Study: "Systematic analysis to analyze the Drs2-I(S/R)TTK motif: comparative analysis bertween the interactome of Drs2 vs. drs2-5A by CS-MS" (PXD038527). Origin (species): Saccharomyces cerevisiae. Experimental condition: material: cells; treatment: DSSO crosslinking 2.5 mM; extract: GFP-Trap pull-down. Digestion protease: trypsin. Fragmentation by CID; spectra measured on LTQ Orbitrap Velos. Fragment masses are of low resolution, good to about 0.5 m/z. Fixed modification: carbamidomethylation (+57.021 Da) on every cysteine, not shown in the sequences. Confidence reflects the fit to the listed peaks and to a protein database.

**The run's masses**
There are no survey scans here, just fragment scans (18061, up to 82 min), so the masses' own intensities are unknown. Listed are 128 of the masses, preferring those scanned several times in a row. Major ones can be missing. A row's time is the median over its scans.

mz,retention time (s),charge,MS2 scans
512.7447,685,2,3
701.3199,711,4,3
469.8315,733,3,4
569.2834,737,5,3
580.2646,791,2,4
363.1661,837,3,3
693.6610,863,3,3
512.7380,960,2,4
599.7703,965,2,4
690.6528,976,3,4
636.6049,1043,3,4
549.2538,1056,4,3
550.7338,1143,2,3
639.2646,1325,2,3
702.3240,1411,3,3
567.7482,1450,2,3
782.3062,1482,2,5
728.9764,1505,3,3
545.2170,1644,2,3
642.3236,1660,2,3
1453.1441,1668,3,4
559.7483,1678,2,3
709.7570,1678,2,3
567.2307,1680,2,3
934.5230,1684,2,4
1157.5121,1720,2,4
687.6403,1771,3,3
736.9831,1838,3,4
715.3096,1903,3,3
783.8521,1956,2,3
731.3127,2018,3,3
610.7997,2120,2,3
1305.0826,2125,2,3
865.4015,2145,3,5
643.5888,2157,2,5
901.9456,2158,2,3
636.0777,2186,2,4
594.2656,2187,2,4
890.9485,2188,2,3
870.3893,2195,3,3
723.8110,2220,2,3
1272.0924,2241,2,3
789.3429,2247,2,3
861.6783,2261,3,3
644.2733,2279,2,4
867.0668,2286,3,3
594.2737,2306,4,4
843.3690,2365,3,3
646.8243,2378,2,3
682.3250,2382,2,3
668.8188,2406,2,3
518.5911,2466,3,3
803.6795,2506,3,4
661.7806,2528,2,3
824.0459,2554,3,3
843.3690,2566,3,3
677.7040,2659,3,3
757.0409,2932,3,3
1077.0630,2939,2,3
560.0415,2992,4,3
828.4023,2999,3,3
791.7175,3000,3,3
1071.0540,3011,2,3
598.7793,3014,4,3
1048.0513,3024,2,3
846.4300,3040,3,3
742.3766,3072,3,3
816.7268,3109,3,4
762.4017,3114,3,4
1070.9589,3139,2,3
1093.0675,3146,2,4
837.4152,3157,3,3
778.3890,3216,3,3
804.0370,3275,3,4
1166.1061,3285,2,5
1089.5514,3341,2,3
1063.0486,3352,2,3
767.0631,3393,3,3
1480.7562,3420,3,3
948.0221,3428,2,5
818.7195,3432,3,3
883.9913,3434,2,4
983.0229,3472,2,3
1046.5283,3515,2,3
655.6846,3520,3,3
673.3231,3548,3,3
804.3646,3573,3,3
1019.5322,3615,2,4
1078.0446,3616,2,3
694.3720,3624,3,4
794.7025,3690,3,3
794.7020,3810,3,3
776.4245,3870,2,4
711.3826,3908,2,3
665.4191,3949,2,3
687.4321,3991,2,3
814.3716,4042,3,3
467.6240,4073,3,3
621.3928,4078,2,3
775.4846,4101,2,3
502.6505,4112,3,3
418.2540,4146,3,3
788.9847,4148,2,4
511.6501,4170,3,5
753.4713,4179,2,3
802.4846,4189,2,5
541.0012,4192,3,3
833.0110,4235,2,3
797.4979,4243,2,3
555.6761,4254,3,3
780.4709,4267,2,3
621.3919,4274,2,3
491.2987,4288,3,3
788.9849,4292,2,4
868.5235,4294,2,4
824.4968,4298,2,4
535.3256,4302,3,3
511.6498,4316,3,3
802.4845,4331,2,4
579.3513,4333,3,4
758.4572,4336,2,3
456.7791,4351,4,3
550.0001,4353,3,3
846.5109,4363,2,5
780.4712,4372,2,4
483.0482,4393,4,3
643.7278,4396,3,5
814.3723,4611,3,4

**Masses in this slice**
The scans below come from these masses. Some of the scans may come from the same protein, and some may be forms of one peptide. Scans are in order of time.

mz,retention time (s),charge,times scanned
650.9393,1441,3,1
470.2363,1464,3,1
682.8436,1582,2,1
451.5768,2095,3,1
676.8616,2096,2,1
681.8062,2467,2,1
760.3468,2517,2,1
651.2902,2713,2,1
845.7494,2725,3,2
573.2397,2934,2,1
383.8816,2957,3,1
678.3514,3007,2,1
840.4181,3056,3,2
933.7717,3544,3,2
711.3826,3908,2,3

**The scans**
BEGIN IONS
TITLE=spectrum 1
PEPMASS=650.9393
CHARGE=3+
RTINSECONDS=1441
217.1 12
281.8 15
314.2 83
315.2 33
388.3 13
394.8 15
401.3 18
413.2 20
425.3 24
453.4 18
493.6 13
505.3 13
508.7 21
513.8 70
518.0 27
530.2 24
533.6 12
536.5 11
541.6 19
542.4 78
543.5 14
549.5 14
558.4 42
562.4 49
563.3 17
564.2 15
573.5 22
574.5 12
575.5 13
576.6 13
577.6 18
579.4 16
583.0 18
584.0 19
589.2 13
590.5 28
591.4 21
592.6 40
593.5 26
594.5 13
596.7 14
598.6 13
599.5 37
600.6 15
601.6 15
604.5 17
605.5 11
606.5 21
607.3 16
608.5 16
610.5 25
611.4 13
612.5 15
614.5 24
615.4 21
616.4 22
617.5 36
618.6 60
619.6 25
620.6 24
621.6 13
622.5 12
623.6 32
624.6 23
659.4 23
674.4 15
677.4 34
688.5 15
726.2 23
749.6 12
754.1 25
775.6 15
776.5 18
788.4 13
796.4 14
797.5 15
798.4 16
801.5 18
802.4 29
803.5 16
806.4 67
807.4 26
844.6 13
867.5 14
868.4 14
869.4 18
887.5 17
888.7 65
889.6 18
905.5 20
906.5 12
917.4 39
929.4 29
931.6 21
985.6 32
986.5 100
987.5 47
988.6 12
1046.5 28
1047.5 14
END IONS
Sequences that fit: {"REDESGQDEVEDHYSR": 0.99}
Protein: Protein GIS4 (GIS4, Q04233)
Peak identities: 425.3 = y3; 562.4 = y4; 677.4 = y5; 806.4 = y6; 905.5 = y7; 575.5 = y9 2+; 401.3 = b3; 674.4 = b6; 802.4 = b7; 917.4 = b8; 1046.5 = b9; 573.5 = b10 2+; 888.7 = b15 2+; 788.4 = y6-H2O; 563.3 = y4 isotope; 803.5 = b7 isotope; 807.4 = y6 isotope; 906.5 = y7 isotope; 1047.5 = b9 isotope

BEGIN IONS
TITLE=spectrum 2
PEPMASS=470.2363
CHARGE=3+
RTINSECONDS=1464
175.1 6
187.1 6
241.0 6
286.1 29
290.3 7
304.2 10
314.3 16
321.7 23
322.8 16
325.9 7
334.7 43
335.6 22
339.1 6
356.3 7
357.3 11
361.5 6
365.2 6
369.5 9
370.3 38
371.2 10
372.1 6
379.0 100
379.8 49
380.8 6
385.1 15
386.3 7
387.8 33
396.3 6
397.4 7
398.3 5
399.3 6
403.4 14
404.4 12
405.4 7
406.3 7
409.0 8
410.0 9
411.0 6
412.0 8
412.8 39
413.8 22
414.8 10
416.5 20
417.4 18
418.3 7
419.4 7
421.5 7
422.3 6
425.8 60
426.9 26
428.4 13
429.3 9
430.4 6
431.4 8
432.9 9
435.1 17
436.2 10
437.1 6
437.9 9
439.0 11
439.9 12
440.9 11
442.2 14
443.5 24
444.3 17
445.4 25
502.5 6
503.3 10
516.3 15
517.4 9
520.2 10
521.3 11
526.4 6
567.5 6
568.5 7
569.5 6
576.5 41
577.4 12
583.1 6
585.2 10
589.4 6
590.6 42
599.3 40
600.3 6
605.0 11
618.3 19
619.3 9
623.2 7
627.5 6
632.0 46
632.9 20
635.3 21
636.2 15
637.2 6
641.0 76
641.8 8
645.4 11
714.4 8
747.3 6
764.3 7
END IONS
Sequences that fit: {"KEFDDEELQKK": 0.99}
Protein: Uncharacterized oxidoreductase YNL181W (PBR1, P53878)
Peak identities: 403.4 = y3; 516.3 = y4; 645.4 = y5; 387.8 = y6 2+; 445.4 = y7 2+; 576.5 = y9 2+; 641.0 = y10 2+; 520.2 = b4; 635.3 = b5; 764.3 = b6; 632.0 = b10 2+

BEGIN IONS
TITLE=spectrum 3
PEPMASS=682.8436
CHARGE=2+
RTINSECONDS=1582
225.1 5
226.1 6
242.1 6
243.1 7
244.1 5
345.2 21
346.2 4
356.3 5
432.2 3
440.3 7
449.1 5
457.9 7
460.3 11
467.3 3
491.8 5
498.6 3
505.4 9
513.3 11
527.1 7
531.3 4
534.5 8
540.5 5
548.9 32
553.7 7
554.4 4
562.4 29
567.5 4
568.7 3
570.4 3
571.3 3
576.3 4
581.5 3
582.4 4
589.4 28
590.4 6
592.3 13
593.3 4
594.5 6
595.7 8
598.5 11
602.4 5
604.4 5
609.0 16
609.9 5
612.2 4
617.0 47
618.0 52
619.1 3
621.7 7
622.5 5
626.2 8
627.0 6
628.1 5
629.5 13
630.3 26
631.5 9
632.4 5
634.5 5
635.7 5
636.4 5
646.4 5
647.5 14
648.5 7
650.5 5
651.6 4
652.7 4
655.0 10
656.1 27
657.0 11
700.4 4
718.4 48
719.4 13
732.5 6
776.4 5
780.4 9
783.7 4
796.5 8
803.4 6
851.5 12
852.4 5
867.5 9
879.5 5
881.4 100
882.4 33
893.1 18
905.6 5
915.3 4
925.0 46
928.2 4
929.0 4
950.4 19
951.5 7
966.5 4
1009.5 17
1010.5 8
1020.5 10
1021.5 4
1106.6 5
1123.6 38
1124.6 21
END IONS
Sequences that fit: {"IQNKYEEDVAR": 0.99}
Protein: Rho-GTPase-activating protein RGD2 (RGD2, P43556)
Peak identities: 345.2 = y3; 460.3 = y4; 589.4 = y5; 718.4 = y6; 881.4 = y7; 1009.5 = y8; 505.4 = y8 2+; 1123.6 = y9; 562.4 = y9 2+; 242.1 = b2; 356.3 = b3; 647.5 = b5; 776.4 = b6; 905.6 = b7; 1020.5 = b8; 700.4 = y6-H2O; 1106.6 = y9-NH3; 225.1 = b2-NH3; 467.3 = b4-NH3; 629.5 = b5-H2O; 630.3 = b5-NH3; 590.4 = y5 isotope; 631.5 = b5-NH3 isotope; 648.5 = b5 isotope; 719.4 = y6 isotope; 882.4 = y7 isotope; 1010.5 = y8 isotope; 1021.5 = b8 isotope; 1124.6 = y9 isotope

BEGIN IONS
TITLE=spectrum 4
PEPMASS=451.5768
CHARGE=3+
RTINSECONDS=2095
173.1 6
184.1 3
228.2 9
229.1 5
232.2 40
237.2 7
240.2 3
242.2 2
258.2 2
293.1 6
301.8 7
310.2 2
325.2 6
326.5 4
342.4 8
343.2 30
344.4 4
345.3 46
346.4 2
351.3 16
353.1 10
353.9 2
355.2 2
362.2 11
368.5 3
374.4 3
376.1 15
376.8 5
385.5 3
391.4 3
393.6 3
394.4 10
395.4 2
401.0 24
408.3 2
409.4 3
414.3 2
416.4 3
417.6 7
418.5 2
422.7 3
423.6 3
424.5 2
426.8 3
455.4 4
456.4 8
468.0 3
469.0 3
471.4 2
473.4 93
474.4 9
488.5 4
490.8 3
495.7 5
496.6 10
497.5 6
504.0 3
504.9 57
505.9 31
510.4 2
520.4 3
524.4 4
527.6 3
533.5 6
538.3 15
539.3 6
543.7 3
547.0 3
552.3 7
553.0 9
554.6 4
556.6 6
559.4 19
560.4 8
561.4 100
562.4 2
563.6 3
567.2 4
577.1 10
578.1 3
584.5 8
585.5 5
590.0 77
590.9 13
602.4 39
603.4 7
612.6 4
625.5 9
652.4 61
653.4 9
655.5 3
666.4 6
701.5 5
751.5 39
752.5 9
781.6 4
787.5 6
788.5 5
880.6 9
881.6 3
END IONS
Sequences that fit: {"KVDPPDVEQLGR": 0.99}
Protein: Mitochondrial FAD-linked sulfhydryl oxidase ERV1 (ERV1, P27882)
Peak identities: 232.2 = y2; 345.3 = y3; 473.4 = y4; 602.4 = y5; 701.5 = y6; 351.3 = y6 2+; 228.2 = b2; 343.2 = b3; 652.4 = b6; 751.5 = b7; 376.1 = b7 2+; 880.6 = b8; 504.9 = b9 2+; 561.4 = b10 2+; 590.0 = b11 2+; 584.5 = y5-H2O; 342.4 = y6-H2O 2+; 325.2 = b3-H2O; 474.4 = y4 isotope; 603.4 = y5 isotope; 653.4 = b6 isotope; 752.5 = b7 isotope; 881.6 = b8 isotope

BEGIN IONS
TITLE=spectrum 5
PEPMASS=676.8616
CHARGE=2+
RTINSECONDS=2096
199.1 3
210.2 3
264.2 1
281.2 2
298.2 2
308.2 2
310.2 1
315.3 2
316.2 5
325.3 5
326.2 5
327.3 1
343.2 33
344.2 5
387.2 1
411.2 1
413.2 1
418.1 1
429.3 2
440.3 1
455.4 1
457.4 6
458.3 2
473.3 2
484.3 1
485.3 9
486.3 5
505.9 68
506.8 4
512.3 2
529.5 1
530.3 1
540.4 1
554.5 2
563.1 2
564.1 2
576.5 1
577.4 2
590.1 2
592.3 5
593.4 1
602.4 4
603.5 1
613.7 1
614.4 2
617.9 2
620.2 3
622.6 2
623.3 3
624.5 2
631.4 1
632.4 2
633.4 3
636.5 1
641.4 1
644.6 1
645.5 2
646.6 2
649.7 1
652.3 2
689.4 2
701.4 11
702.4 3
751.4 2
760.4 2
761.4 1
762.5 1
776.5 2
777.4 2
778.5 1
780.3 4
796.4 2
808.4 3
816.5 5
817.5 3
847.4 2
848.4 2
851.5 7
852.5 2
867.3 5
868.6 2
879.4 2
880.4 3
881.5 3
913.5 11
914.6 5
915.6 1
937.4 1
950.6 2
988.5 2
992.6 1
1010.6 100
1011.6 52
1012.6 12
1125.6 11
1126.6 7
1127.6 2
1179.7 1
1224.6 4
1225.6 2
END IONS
Same neutral mass as scan 4, in a different charge state and at about the same time. Recurring here: that scan's b3, b8, y4, y5 and y6.
Sequences that fit: {"KVDPPDVEQLGR": 0.99}
Protein: Mitochondrial FAD-linked sulfhydryl oxidase ERV1 (ERV1, P27882)
Peak identities: 473.3 = y4; 602.4 = y5; 701.4 = y6; 816.5 = y7; 913.5 = y8; 457.4 = y8 2+; 1010.6 = y9; 505.9 = y9 2+; 1125.6 = y10; 1224.6 = y11; 343.2 = b3; 880.4 = b8; 210.2 = b2-H2O; 325.3 = b3-H2O; 315.3 = a3; 603.5 = y5 isotope; 702.4 = y6 isotope; 817.5 = y7 isotope; 914.6 = y8 isotope; 1011.6 = y9 isotope; 1126.6 = y10 isotope; 1225.6 = y11 isotope

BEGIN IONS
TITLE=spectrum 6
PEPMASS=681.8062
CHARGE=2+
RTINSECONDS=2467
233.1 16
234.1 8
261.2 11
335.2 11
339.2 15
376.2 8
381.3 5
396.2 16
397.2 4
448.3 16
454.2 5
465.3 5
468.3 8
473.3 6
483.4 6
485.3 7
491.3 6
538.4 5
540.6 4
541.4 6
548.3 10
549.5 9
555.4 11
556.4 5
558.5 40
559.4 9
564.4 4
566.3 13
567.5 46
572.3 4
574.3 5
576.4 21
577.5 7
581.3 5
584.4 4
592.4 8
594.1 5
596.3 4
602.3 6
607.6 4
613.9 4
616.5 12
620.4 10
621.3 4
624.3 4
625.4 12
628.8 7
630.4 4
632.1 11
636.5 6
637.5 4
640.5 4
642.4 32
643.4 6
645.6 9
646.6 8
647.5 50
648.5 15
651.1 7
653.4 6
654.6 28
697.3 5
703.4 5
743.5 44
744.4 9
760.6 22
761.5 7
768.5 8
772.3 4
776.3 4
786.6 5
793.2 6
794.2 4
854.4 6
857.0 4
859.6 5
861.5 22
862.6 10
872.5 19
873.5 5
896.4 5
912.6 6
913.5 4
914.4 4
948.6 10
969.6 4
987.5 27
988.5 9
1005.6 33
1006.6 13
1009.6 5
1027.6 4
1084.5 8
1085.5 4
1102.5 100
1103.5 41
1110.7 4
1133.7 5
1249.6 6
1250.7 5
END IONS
Sequences that fit: {"LFDDETSSSSFK": 0.99}
Protein: Flavin carrier protein 2 (FLC2, P39719)
Peak identities: 381.3 = y3; 468.3 = y4; 555.4 = y5; 642.4 = y6; 743.5 = y7; 872.5 = y8; 987.5 = y9; 1102.5 = y10; 1249.6 = y11; 261.2 = b2; 376.2 = b3; 491.3 = b4; 620.4 = b5; 538.4 = y5-NH3; 624.3 = y6-H2O; 854.4 = y8-H2O; 969.6 = y9-H2O; 1084.5 = y10-H2O; 616.5 = y11-H2O 2+; 473.3 = b4-H2O; 602.3 = b5-H2O; 703.4 = b6-H2O; 233.1 = a2; 592.4 = a5; 625.4 = y11 2+ or y6-NH3; 556.4 = y5 isotope; 621.3 = b5 isotope; 643.4 = y6 isotope; 744.4 = y7 isotope; 873.5 = y8 isotope; 988.5 = y9 isotope; 1103.5 = y10 isotope; 1250.7 = y11 isotope

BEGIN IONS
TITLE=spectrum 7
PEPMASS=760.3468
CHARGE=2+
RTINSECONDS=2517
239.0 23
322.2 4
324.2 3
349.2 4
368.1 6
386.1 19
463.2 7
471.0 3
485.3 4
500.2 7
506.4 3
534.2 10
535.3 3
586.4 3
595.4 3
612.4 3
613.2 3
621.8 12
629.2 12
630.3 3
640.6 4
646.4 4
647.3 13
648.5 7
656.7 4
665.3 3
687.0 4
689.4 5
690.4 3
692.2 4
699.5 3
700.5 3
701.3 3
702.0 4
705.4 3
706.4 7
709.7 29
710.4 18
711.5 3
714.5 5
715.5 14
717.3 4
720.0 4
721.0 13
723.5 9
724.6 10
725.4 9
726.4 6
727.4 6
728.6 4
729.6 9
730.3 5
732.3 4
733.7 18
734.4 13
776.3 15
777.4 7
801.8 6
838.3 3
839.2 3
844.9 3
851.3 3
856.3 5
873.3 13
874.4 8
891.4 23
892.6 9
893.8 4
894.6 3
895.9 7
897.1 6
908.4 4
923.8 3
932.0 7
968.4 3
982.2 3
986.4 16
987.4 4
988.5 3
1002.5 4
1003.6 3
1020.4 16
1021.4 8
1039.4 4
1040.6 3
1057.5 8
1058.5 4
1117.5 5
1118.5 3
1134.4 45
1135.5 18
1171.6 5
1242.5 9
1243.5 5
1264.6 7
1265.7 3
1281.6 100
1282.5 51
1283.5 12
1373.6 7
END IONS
Sequences that fit: {"THFNEDELANAMK": 0.99}
Protein: Rho-GTPase-activating protein RGD2 (RGD2, P43556)
Peak identities: 349.2 = y3; 463.2 = y4; 534.2 = y5; 647.3 = y6; 324.2 = y6 2+; 776.3 = y7; 891.4 = y8; 1020.4 = y9; 1134.4 = y10; 1281.6 = y11; 709.7 = y12 2+; 239.0 = b2; 386.1 = b3; 500.2 = b4; 629.2 = b5; 873.3 = b7; 986.4 = b8; 1057.5 = b9; 1242.5 = b11; 621.8 = b11 2+; 1373.6 = b12; 1117.5 = y10-NH3; 368.1 = b3-H2O; 856.3 = b7-NH3; 968.4 = b8-H2O; 1039.4 = b9-H2O; 535.3 = y5 isotope; 648.5 = y6 isotope; 777.4 = y7 isotope; 892.6 = y8 isotope; 987.4 = b8 isotope; 1021.4 = y9 isotope; 1058.5 = b9 isotope; 1118.5 = y10-NH3 isotope; 1135.5 = y10 isotope; 1243.5 = b11 isotope; 1282.5 = y11 isotope

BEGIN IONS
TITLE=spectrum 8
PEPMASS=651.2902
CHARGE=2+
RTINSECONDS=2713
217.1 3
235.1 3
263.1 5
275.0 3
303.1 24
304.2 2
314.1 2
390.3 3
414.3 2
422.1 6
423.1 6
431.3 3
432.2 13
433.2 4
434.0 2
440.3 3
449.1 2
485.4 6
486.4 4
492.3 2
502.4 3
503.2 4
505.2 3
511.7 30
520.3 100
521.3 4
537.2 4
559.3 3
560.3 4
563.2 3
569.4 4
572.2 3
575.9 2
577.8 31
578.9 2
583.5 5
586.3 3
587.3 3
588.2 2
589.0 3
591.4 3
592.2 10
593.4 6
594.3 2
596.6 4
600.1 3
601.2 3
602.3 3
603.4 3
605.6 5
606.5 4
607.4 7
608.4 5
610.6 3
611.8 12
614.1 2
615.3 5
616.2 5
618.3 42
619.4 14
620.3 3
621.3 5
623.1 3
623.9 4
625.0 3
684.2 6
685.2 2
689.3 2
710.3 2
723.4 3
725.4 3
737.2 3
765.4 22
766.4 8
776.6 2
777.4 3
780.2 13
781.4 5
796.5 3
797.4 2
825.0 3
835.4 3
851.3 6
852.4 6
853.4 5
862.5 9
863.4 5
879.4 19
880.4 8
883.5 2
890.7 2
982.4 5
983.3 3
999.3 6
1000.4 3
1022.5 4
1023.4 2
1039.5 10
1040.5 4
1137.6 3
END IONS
Sequences that fit: {"FDCNFWEKR": 0.99}
Protein: Mitochondrial FAD-linked sulfhydryl oxidase ERV1 (ERV1, P27882)
Peak identities: 303.1 = y2; 432.2 = y3; 618.3 = y4; 765.4 = y5; 879.4 = y6; 1039.5 = y7; 520.3 = y7 2+; 577.8 = y8 2+; 263.1 = b2; 423.1 = b3; 537.2 = b4; 684.2 = b5; 999.3 = b7; 862.5 = y6-NH3; 1022.5 = y7-NH3; 982.4 = b7-NH3; 235.1 = a2; 433.2 = y3 isotope; 619.4 = y4 isotope; 685.2 = b5 isotope; 766.4 = y5 isotope; 863.4 = y6-NH3 isotope; 880.4 = y6 isotope; 983.3 = b7-NH3 isotope; 1000.4 = b7 isotope; 1023.4 = y7-NH3 isotope; 1040.5 = y7 isotope

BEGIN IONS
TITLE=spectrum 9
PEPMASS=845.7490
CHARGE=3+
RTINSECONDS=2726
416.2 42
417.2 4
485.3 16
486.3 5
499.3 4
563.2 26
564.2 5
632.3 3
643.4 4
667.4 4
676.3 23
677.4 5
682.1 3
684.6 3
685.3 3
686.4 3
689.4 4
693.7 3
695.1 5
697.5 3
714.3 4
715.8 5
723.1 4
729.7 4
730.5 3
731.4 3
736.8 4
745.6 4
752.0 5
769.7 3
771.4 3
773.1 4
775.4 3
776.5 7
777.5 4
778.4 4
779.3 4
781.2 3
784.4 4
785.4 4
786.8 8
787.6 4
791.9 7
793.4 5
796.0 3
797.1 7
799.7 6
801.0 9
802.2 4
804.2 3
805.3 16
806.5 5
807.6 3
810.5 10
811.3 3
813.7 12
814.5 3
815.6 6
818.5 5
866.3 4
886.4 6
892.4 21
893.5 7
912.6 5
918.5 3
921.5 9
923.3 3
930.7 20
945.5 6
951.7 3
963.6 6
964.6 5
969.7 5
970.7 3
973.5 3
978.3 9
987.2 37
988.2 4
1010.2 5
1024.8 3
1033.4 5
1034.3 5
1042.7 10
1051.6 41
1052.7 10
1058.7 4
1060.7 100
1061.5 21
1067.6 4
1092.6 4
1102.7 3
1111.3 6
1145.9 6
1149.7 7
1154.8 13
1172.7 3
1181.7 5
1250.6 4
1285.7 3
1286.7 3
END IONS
Sequences that fit: {"NLSSN(+0.98)GKLAGTGALTGEASELM(+15.99)PGSR": 0.95}
Protein: Mitochondrial FAD-linked sulfhydryl oxidase ERV1 (ERV1, P27882)
Peak identities: 416.2 = y4; 563.2 = y5; 676.3 = y6; 805.3 = y7; 892.4 = y8; 1250.6 = y12; 1154.8 = y24 2+; 886.4 = b9; 1285.7 = b14; 786.8 = b17 2+; 930.7 = b20 2+; 987.2 = b21 2+; 1060.7 = b22 2+; 813.7 = b18-H2O 2+; 921.5 = b20-H2O 2+; 1051.6 = b22-H2O 2+; 417.2 = y4 isotope; 564.2 = y5 isotope; 677.4 = y6 isotope; 893.5 = y8 isotope; 1286.7 = b14 isotope

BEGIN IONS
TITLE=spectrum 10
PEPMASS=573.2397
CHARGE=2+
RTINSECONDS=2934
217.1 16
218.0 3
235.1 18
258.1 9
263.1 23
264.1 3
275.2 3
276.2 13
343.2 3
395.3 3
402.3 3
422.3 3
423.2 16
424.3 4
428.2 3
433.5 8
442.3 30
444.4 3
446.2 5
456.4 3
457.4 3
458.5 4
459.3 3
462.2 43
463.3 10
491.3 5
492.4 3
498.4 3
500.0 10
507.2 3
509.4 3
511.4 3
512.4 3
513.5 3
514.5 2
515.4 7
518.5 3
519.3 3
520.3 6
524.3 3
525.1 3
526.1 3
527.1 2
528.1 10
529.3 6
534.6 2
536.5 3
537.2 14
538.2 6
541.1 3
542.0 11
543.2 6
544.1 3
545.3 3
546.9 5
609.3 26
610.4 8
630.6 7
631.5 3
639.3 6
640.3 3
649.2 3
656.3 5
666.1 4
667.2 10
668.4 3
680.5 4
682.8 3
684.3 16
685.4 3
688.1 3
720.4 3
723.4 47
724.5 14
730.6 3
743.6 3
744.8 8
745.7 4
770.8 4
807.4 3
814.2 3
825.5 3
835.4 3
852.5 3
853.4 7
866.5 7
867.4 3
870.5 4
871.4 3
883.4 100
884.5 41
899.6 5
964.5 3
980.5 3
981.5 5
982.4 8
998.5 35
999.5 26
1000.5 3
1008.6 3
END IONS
Relative to scan 8, this peptide measures about 156.10 Da lighter. Shared peaks include scan 8's b2, b3, b4 and b5. Shifted by that mass: scan 8's y3 to 276.2 (y2 here), y4 to 462.2 (y3 here), y5 to 609.3 (y4 here), y6 to 723.4 (y5 here), y7 to 883.4 (y6 here).
Sequences that fit: {"FDCNFWEK": 0.99}
Protein: Mitochondrial FAD-linked sulfhydryl oxidase ERV1 (ERV1, P27882)
Peak identities: 276.2 = y2; 462.2 = y3; 609.3 = y4; 723.4 = y5; 883.4 = y6; 442.3 = y6 2+; 998.5 = y7; 500.0 = y7 2+; 263.1 = b2; 423.2 = b3; 537.2 = b4; 684.3 = b5; 258.1 = y2-H2O; 980.5 = y7-H2O; 519.3 = b4-H2O; 520.3 = b4-NH3; 667.2 = b5-NH3; 853.4 = b6-NH3; 982.4 = b7-NH3; 235.1 = a2; 395.3 = a3; 424.3 = b3 isotope; 463.3 = y3 isotope; 538.2 = b4 isotope; 610.4 = y4 isotope; 668.4 = b5-NH3 isotope; 685.4 = b5 isotope; 724.5 = y5 isotope; 884.5 = y6 isotope

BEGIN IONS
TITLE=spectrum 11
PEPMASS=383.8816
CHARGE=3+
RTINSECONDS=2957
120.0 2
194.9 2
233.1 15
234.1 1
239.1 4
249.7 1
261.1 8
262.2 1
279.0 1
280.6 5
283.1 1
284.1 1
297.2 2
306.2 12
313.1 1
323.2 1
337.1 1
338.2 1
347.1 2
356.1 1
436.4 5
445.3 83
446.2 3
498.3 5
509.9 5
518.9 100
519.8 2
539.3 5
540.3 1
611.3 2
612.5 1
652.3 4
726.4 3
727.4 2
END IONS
Sequences that fit: {"IFYDLLTHK": 0.99}
Protein: Rho-GTPase-activating protein RGD2 (RGD2, P43556)
Peak identities: 498.3 = y4; 611.3 = y5; 306.2 = y5 2+; 726.4 = y6; 445.3 = y7 2+; 518.9 = y8 2+; 261.1 = b2; 539.3 = b4; 652.3 = b5; 436.4 = y7-H2O 2+; 509.9 = y8-H2O 2+; 233.1 = a2; 120.0 = imm. F; 540.3 = b4 isotope; 612.5 = y5 isotope

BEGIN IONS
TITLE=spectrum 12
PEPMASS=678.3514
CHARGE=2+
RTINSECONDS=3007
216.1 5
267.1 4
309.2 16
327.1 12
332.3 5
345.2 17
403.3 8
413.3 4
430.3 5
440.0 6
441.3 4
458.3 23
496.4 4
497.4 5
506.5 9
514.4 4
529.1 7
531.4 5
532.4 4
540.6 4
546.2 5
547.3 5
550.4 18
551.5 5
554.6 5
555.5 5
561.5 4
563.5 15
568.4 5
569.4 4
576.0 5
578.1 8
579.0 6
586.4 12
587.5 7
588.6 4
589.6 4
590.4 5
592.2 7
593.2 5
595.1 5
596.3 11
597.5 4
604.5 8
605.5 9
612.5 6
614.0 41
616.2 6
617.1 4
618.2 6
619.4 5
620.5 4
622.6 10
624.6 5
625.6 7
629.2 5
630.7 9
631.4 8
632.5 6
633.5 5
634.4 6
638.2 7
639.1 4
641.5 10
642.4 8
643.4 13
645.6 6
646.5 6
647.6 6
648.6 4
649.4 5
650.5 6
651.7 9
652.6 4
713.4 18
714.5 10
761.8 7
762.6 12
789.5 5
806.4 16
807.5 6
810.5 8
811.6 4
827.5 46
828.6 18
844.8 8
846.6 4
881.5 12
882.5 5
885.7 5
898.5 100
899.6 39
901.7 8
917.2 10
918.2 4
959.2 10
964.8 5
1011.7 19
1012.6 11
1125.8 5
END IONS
Sequences that fit: {"(+42.01)-STNLANYFAGKK": 0.99}
Protein: Resistance to glucose repression protein 1 (REG1, Q00816)
Peak identities: 332.3 = y3; 403.3 = y4; 550.4 = y5; 713.4 = y6; 827.5 = y7; 898.5 = y8; 1011.7 = y9; 506.5 = y9 2+; 1125.8 = y10; 563.5 = y10 2+; 614.0 = y11 2+; 345.2 = b3; 458.3 = b4; 643.4 = b6; 806.4 = b7; 810.5 = y7-NH3; 881.5 = y8-NH3; 327.1 = b3-H2O; 441.3 = b4-NH3; 430.3 = a4; 551.5 = y5 isotope; 714.5 = y6 isotope; 807.5 = b7 isotope; 811.6 = y7-NH3 isotope; 828.6 = y7 isotope; 882.5 = y8-NH3 isotope; 899.6 = y8 isotope; 1012.6 = y9 isotope

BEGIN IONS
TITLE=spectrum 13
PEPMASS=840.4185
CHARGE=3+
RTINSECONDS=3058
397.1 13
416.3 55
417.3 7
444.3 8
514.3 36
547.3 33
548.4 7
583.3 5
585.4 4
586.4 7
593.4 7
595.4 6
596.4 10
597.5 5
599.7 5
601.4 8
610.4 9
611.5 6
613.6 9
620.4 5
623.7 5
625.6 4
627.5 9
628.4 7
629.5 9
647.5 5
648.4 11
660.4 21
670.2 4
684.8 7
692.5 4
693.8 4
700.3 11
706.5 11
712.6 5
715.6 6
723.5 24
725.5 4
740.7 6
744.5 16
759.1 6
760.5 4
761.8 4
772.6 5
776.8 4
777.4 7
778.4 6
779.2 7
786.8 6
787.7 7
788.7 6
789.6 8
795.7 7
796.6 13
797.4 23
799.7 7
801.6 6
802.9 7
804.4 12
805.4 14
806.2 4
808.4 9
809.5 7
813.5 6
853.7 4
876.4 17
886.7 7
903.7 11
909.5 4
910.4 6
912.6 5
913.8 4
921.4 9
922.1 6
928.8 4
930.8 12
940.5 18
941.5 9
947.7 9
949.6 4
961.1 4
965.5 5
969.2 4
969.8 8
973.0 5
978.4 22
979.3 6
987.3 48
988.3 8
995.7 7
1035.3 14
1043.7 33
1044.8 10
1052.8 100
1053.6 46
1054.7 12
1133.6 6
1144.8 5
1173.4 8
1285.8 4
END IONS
Relative to scan 9, this peptide measures about 15.99 Da lighter. Recurring here: scan 9's b14, b20 2+, b21 2+ and y4. Shifted by that mass, divided by the ion's charge: that scan's b22 2+ to 1052.8, y5 to 547.3, y6 to 660.4, y7 to 789.6, y8 to 876.4.
Sequences that fit: {"NLSSN(+0.98)GKLAGTGALTGEASELMPGSR": 0.50, "N(+0.98)LSSNGKLAGTGALTGEASELMPGSR": 0.35, "something else": 0.15}
Protein: Mitochondrial FAD-linked sulfhydryl oxidase ERV1 (ERV1, P27882)
Peak identities (top candidate): 416.3 = y4; 547.3 = y5; 660.4 = y6; 789.6 = y7; 876.4 = y8; 947.7 = y9; 1133.6 = y11; 1285.8 = b14; 930.8 = b20 2+; 987.3 = b21 2+; 1052.8 = b22 2+; 797.4 = b8-H2O; 1043.7 = b22-H2O 2+; 417.3 = y4 isotope; 548.4 = y5 isotope

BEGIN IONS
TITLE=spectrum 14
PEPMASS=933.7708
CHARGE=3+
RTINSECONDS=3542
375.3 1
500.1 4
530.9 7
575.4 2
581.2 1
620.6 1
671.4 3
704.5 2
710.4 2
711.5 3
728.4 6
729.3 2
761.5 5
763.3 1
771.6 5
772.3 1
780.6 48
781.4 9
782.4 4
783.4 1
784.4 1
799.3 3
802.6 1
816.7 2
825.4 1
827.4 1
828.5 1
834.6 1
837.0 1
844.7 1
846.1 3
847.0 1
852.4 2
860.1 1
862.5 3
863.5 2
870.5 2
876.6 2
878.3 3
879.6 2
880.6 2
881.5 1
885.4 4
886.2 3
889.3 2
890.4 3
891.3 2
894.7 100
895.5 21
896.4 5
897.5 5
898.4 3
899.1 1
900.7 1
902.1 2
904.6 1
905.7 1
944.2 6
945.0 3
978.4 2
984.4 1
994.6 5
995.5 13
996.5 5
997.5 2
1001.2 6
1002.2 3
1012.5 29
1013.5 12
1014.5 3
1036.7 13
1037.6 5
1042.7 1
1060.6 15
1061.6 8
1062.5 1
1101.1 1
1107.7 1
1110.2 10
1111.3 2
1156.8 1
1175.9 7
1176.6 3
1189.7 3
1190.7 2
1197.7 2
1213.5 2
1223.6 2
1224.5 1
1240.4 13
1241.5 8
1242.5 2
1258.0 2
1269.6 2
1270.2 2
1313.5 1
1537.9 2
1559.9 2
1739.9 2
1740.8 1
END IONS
Sequences that fit: {"NTAYMFANVPMPGSEEPTTGESLISR": 0.99}
Protein: Rho-GTPase-activating protein RGD2 (RGD2, P43556)
Peak identities: 761.5 = y7; 862.5 = y8; 1060.6 = y10; 530.9 = y10 2+; 1189.7 = y11; 780.6 = y15 2+; 846.1 = y16 2+; 894.7 = y17 2+; 944.2 = y18 2+; 1001.2 = y19 2+; 1036.7 = y20 2+; 1110.2 = y21 2+; 728.4 = b6; 799.3 = b7; 1012.5 = b9; 1240.4 = b11; 1739.9 = b16; 1269.6 = b24 2+; 995.5 = b9-NH3; 729.3 = b6 isotope; 863.5 = y8 isotope; 996.5 = b9-NH3 isotope; 1013.5 = b9 isotope; 1061.6 = y10 isotope; 1190.7 = y11 isotope; 1241.5 = b11 isotope; 1740.8 = b16 isotope

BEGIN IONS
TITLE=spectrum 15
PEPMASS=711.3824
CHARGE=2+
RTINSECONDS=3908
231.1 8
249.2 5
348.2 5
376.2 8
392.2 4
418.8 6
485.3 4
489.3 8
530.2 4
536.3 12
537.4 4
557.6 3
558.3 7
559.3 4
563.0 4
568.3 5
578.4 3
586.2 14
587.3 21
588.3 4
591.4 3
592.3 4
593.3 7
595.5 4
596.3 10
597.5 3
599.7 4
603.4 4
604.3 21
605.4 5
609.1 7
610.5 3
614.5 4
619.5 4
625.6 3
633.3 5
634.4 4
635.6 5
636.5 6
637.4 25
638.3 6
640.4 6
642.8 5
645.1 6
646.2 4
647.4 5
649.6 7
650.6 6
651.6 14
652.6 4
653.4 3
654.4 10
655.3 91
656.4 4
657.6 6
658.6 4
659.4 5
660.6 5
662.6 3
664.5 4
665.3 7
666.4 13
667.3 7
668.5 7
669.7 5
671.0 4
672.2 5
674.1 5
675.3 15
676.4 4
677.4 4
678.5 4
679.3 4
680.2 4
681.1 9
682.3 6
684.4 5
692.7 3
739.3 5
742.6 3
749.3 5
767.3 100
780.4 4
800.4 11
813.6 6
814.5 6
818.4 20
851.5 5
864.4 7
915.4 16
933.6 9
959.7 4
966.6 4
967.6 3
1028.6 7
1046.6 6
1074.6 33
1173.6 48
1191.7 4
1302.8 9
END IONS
Sequences that fit: {"VLYLDYPPLVET": 0.99}
Protein: Rho-GTPase-activating protein RGD2 (RGD2, P43556)
Peak identities: 249.2 = y2; 558.3 = y5; 655.3 = y6; 818.4 = y7; 933.6 = y8; 376.2 = b3; 489.3 = b4; 604.3 = b5; 767.3 = b6; 864.4 = b7; 1074.6 = b9; 1173.6 = b10; 1302.8 = b11; 231.1 = y2-H2O; 637.4 = y6-H2O; 800.4 = y7-H2O; 915.4 = y8-H2O; 1028.6 = y9-H2O; 586.2 = b5-H2O; 587.3 = b5-NH3; 749.3 = b6-H2O; 739.3 = a6; 588.3 = b5-NH3 isotope; 605.4 = b5 isotope; 638.3 = y6-H2O isotope; 656.4 = y6 isotope

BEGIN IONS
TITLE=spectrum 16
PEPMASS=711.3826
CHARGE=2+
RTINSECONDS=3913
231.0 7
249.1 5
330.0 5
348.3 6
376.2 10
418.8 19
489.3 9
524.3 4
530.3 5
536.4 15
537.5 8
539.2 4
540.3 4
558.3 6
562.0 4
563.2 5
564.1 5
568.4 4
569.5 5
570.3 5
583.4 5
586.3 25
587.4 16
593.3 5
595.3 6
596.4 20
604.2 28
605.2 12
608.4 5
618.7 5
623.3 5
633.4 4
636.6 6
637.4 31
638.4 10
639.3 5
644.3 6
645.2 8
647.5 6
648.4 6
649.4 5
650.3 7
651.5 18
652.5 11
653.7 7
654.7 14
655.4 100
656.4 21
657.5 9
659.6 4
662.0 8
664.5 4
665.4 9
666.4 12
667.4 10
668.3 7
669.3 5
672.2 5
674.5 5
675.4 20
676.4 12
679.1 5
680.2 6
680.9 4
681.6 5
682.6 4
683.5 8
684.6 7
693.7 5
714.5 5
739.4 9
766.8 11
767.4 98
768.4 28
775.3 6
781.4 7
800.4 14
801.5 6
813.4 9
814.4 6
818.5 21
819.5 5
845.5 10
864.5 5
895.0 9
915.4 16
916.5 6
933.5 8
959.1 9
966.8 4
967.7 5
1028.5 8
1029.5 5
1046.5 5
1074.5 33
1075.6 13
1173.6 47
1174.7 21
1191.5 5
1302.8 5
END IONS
Same precursor as scan 15 and at about the same time. Recurring here: that scan's b7, b9, b10, b11, y2, y5, y6 and y7.
Sequences that fit: {"VLYLDYPPLVET": 0.99}
Protein: Rho-GTPase-activating protein RGD2 (RGD2, P43556)
Peak identities: 249.1 = y2; 558.3 = y5; 655.4 = y6; 818.5 = y7; 1046.5 = y9; 376.2 = b3; 489.3 = b4; 604.2 = b5; 767.4 = b6; 864.5 = b7; 1074.5 = b9; 1173.6 = b10; 1302.8 = b11; 637.4 = y6-H2O; 800.4 = y7-H2O; 915.4 = y8-H2O; 1028.5 = y9-H2O; 1191.5 = y10-H2O; 586.3 = b5-H2O; 739.4 = a6; 605.2 = b5 isotope; 638.4 = y6-H2O isotope; 656.4 = y6 isotope; 768.4 = b6 isotope; 801.5 = y7-H2O isotope; 819.5 = y7 isotope; 916.5 = y8-H2O isotope; 1029.5 = y9-H2O isotope; 1075.6 = b9 isotope; 1174.7 = b10 isotope

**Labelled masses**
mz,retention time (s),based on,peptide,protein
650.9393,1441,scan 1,REDESGQDEVEDHYSR,GIS4
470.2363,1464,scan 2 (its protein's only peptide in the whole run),KEFDDEELQKK,PBR1 (rests on one peptide)
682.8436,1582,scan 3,IQNKYEEDVAR,RGD2
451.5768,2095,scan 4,KVDPPDVEQLGR,ERV1
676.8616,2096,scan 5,KVDPPDVEQLGR,ERV1
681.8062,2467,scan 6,LFDDETSSSSFK,FLC2
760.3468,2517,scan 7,THFNEDELANAMK,RGD2
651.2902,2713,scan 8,FDCNFWEKR,ERV1
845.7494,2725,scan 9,NLSSN(+0.98)GKLAGTGALTGEASELM(+15.99)PGSR,ERV1
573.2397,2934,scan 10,FDCNFWEK,ERV1
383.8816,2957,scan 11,IFYDLLTHK,RGD2
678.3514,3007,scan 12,(+42.01)-STNLANYFAGKK,REG1
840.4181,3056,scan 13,NLSSN(+0.98)GKLAGTGALTGEASELMPGSR (site uncertain),ERV1
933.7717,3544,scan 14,NTAYMFANVPMPGSEEPTTGESLISR,RGD2
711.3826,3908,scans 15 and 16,VLYLDYPPLVET,RGD2

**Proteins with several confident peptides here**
- Scans 3, 7, 11, 14, 15 and 16: 5 peptides of Rho-GTPase-activating protein RGD2 (RGD2, P43556). These scans cover residues 160-172, 176-186, 291-316, 583-594 and 692-700 of its 714 residues.
- Scans 4, 5, 8, 9, 10 and 13: 4 peptides of Mitochondrial FAD-linked sulfhydryl oxidase ERV1 (ERV1, P27882). These scans cover residues 52-77, 81-92 and 174-182 of its 189 residues.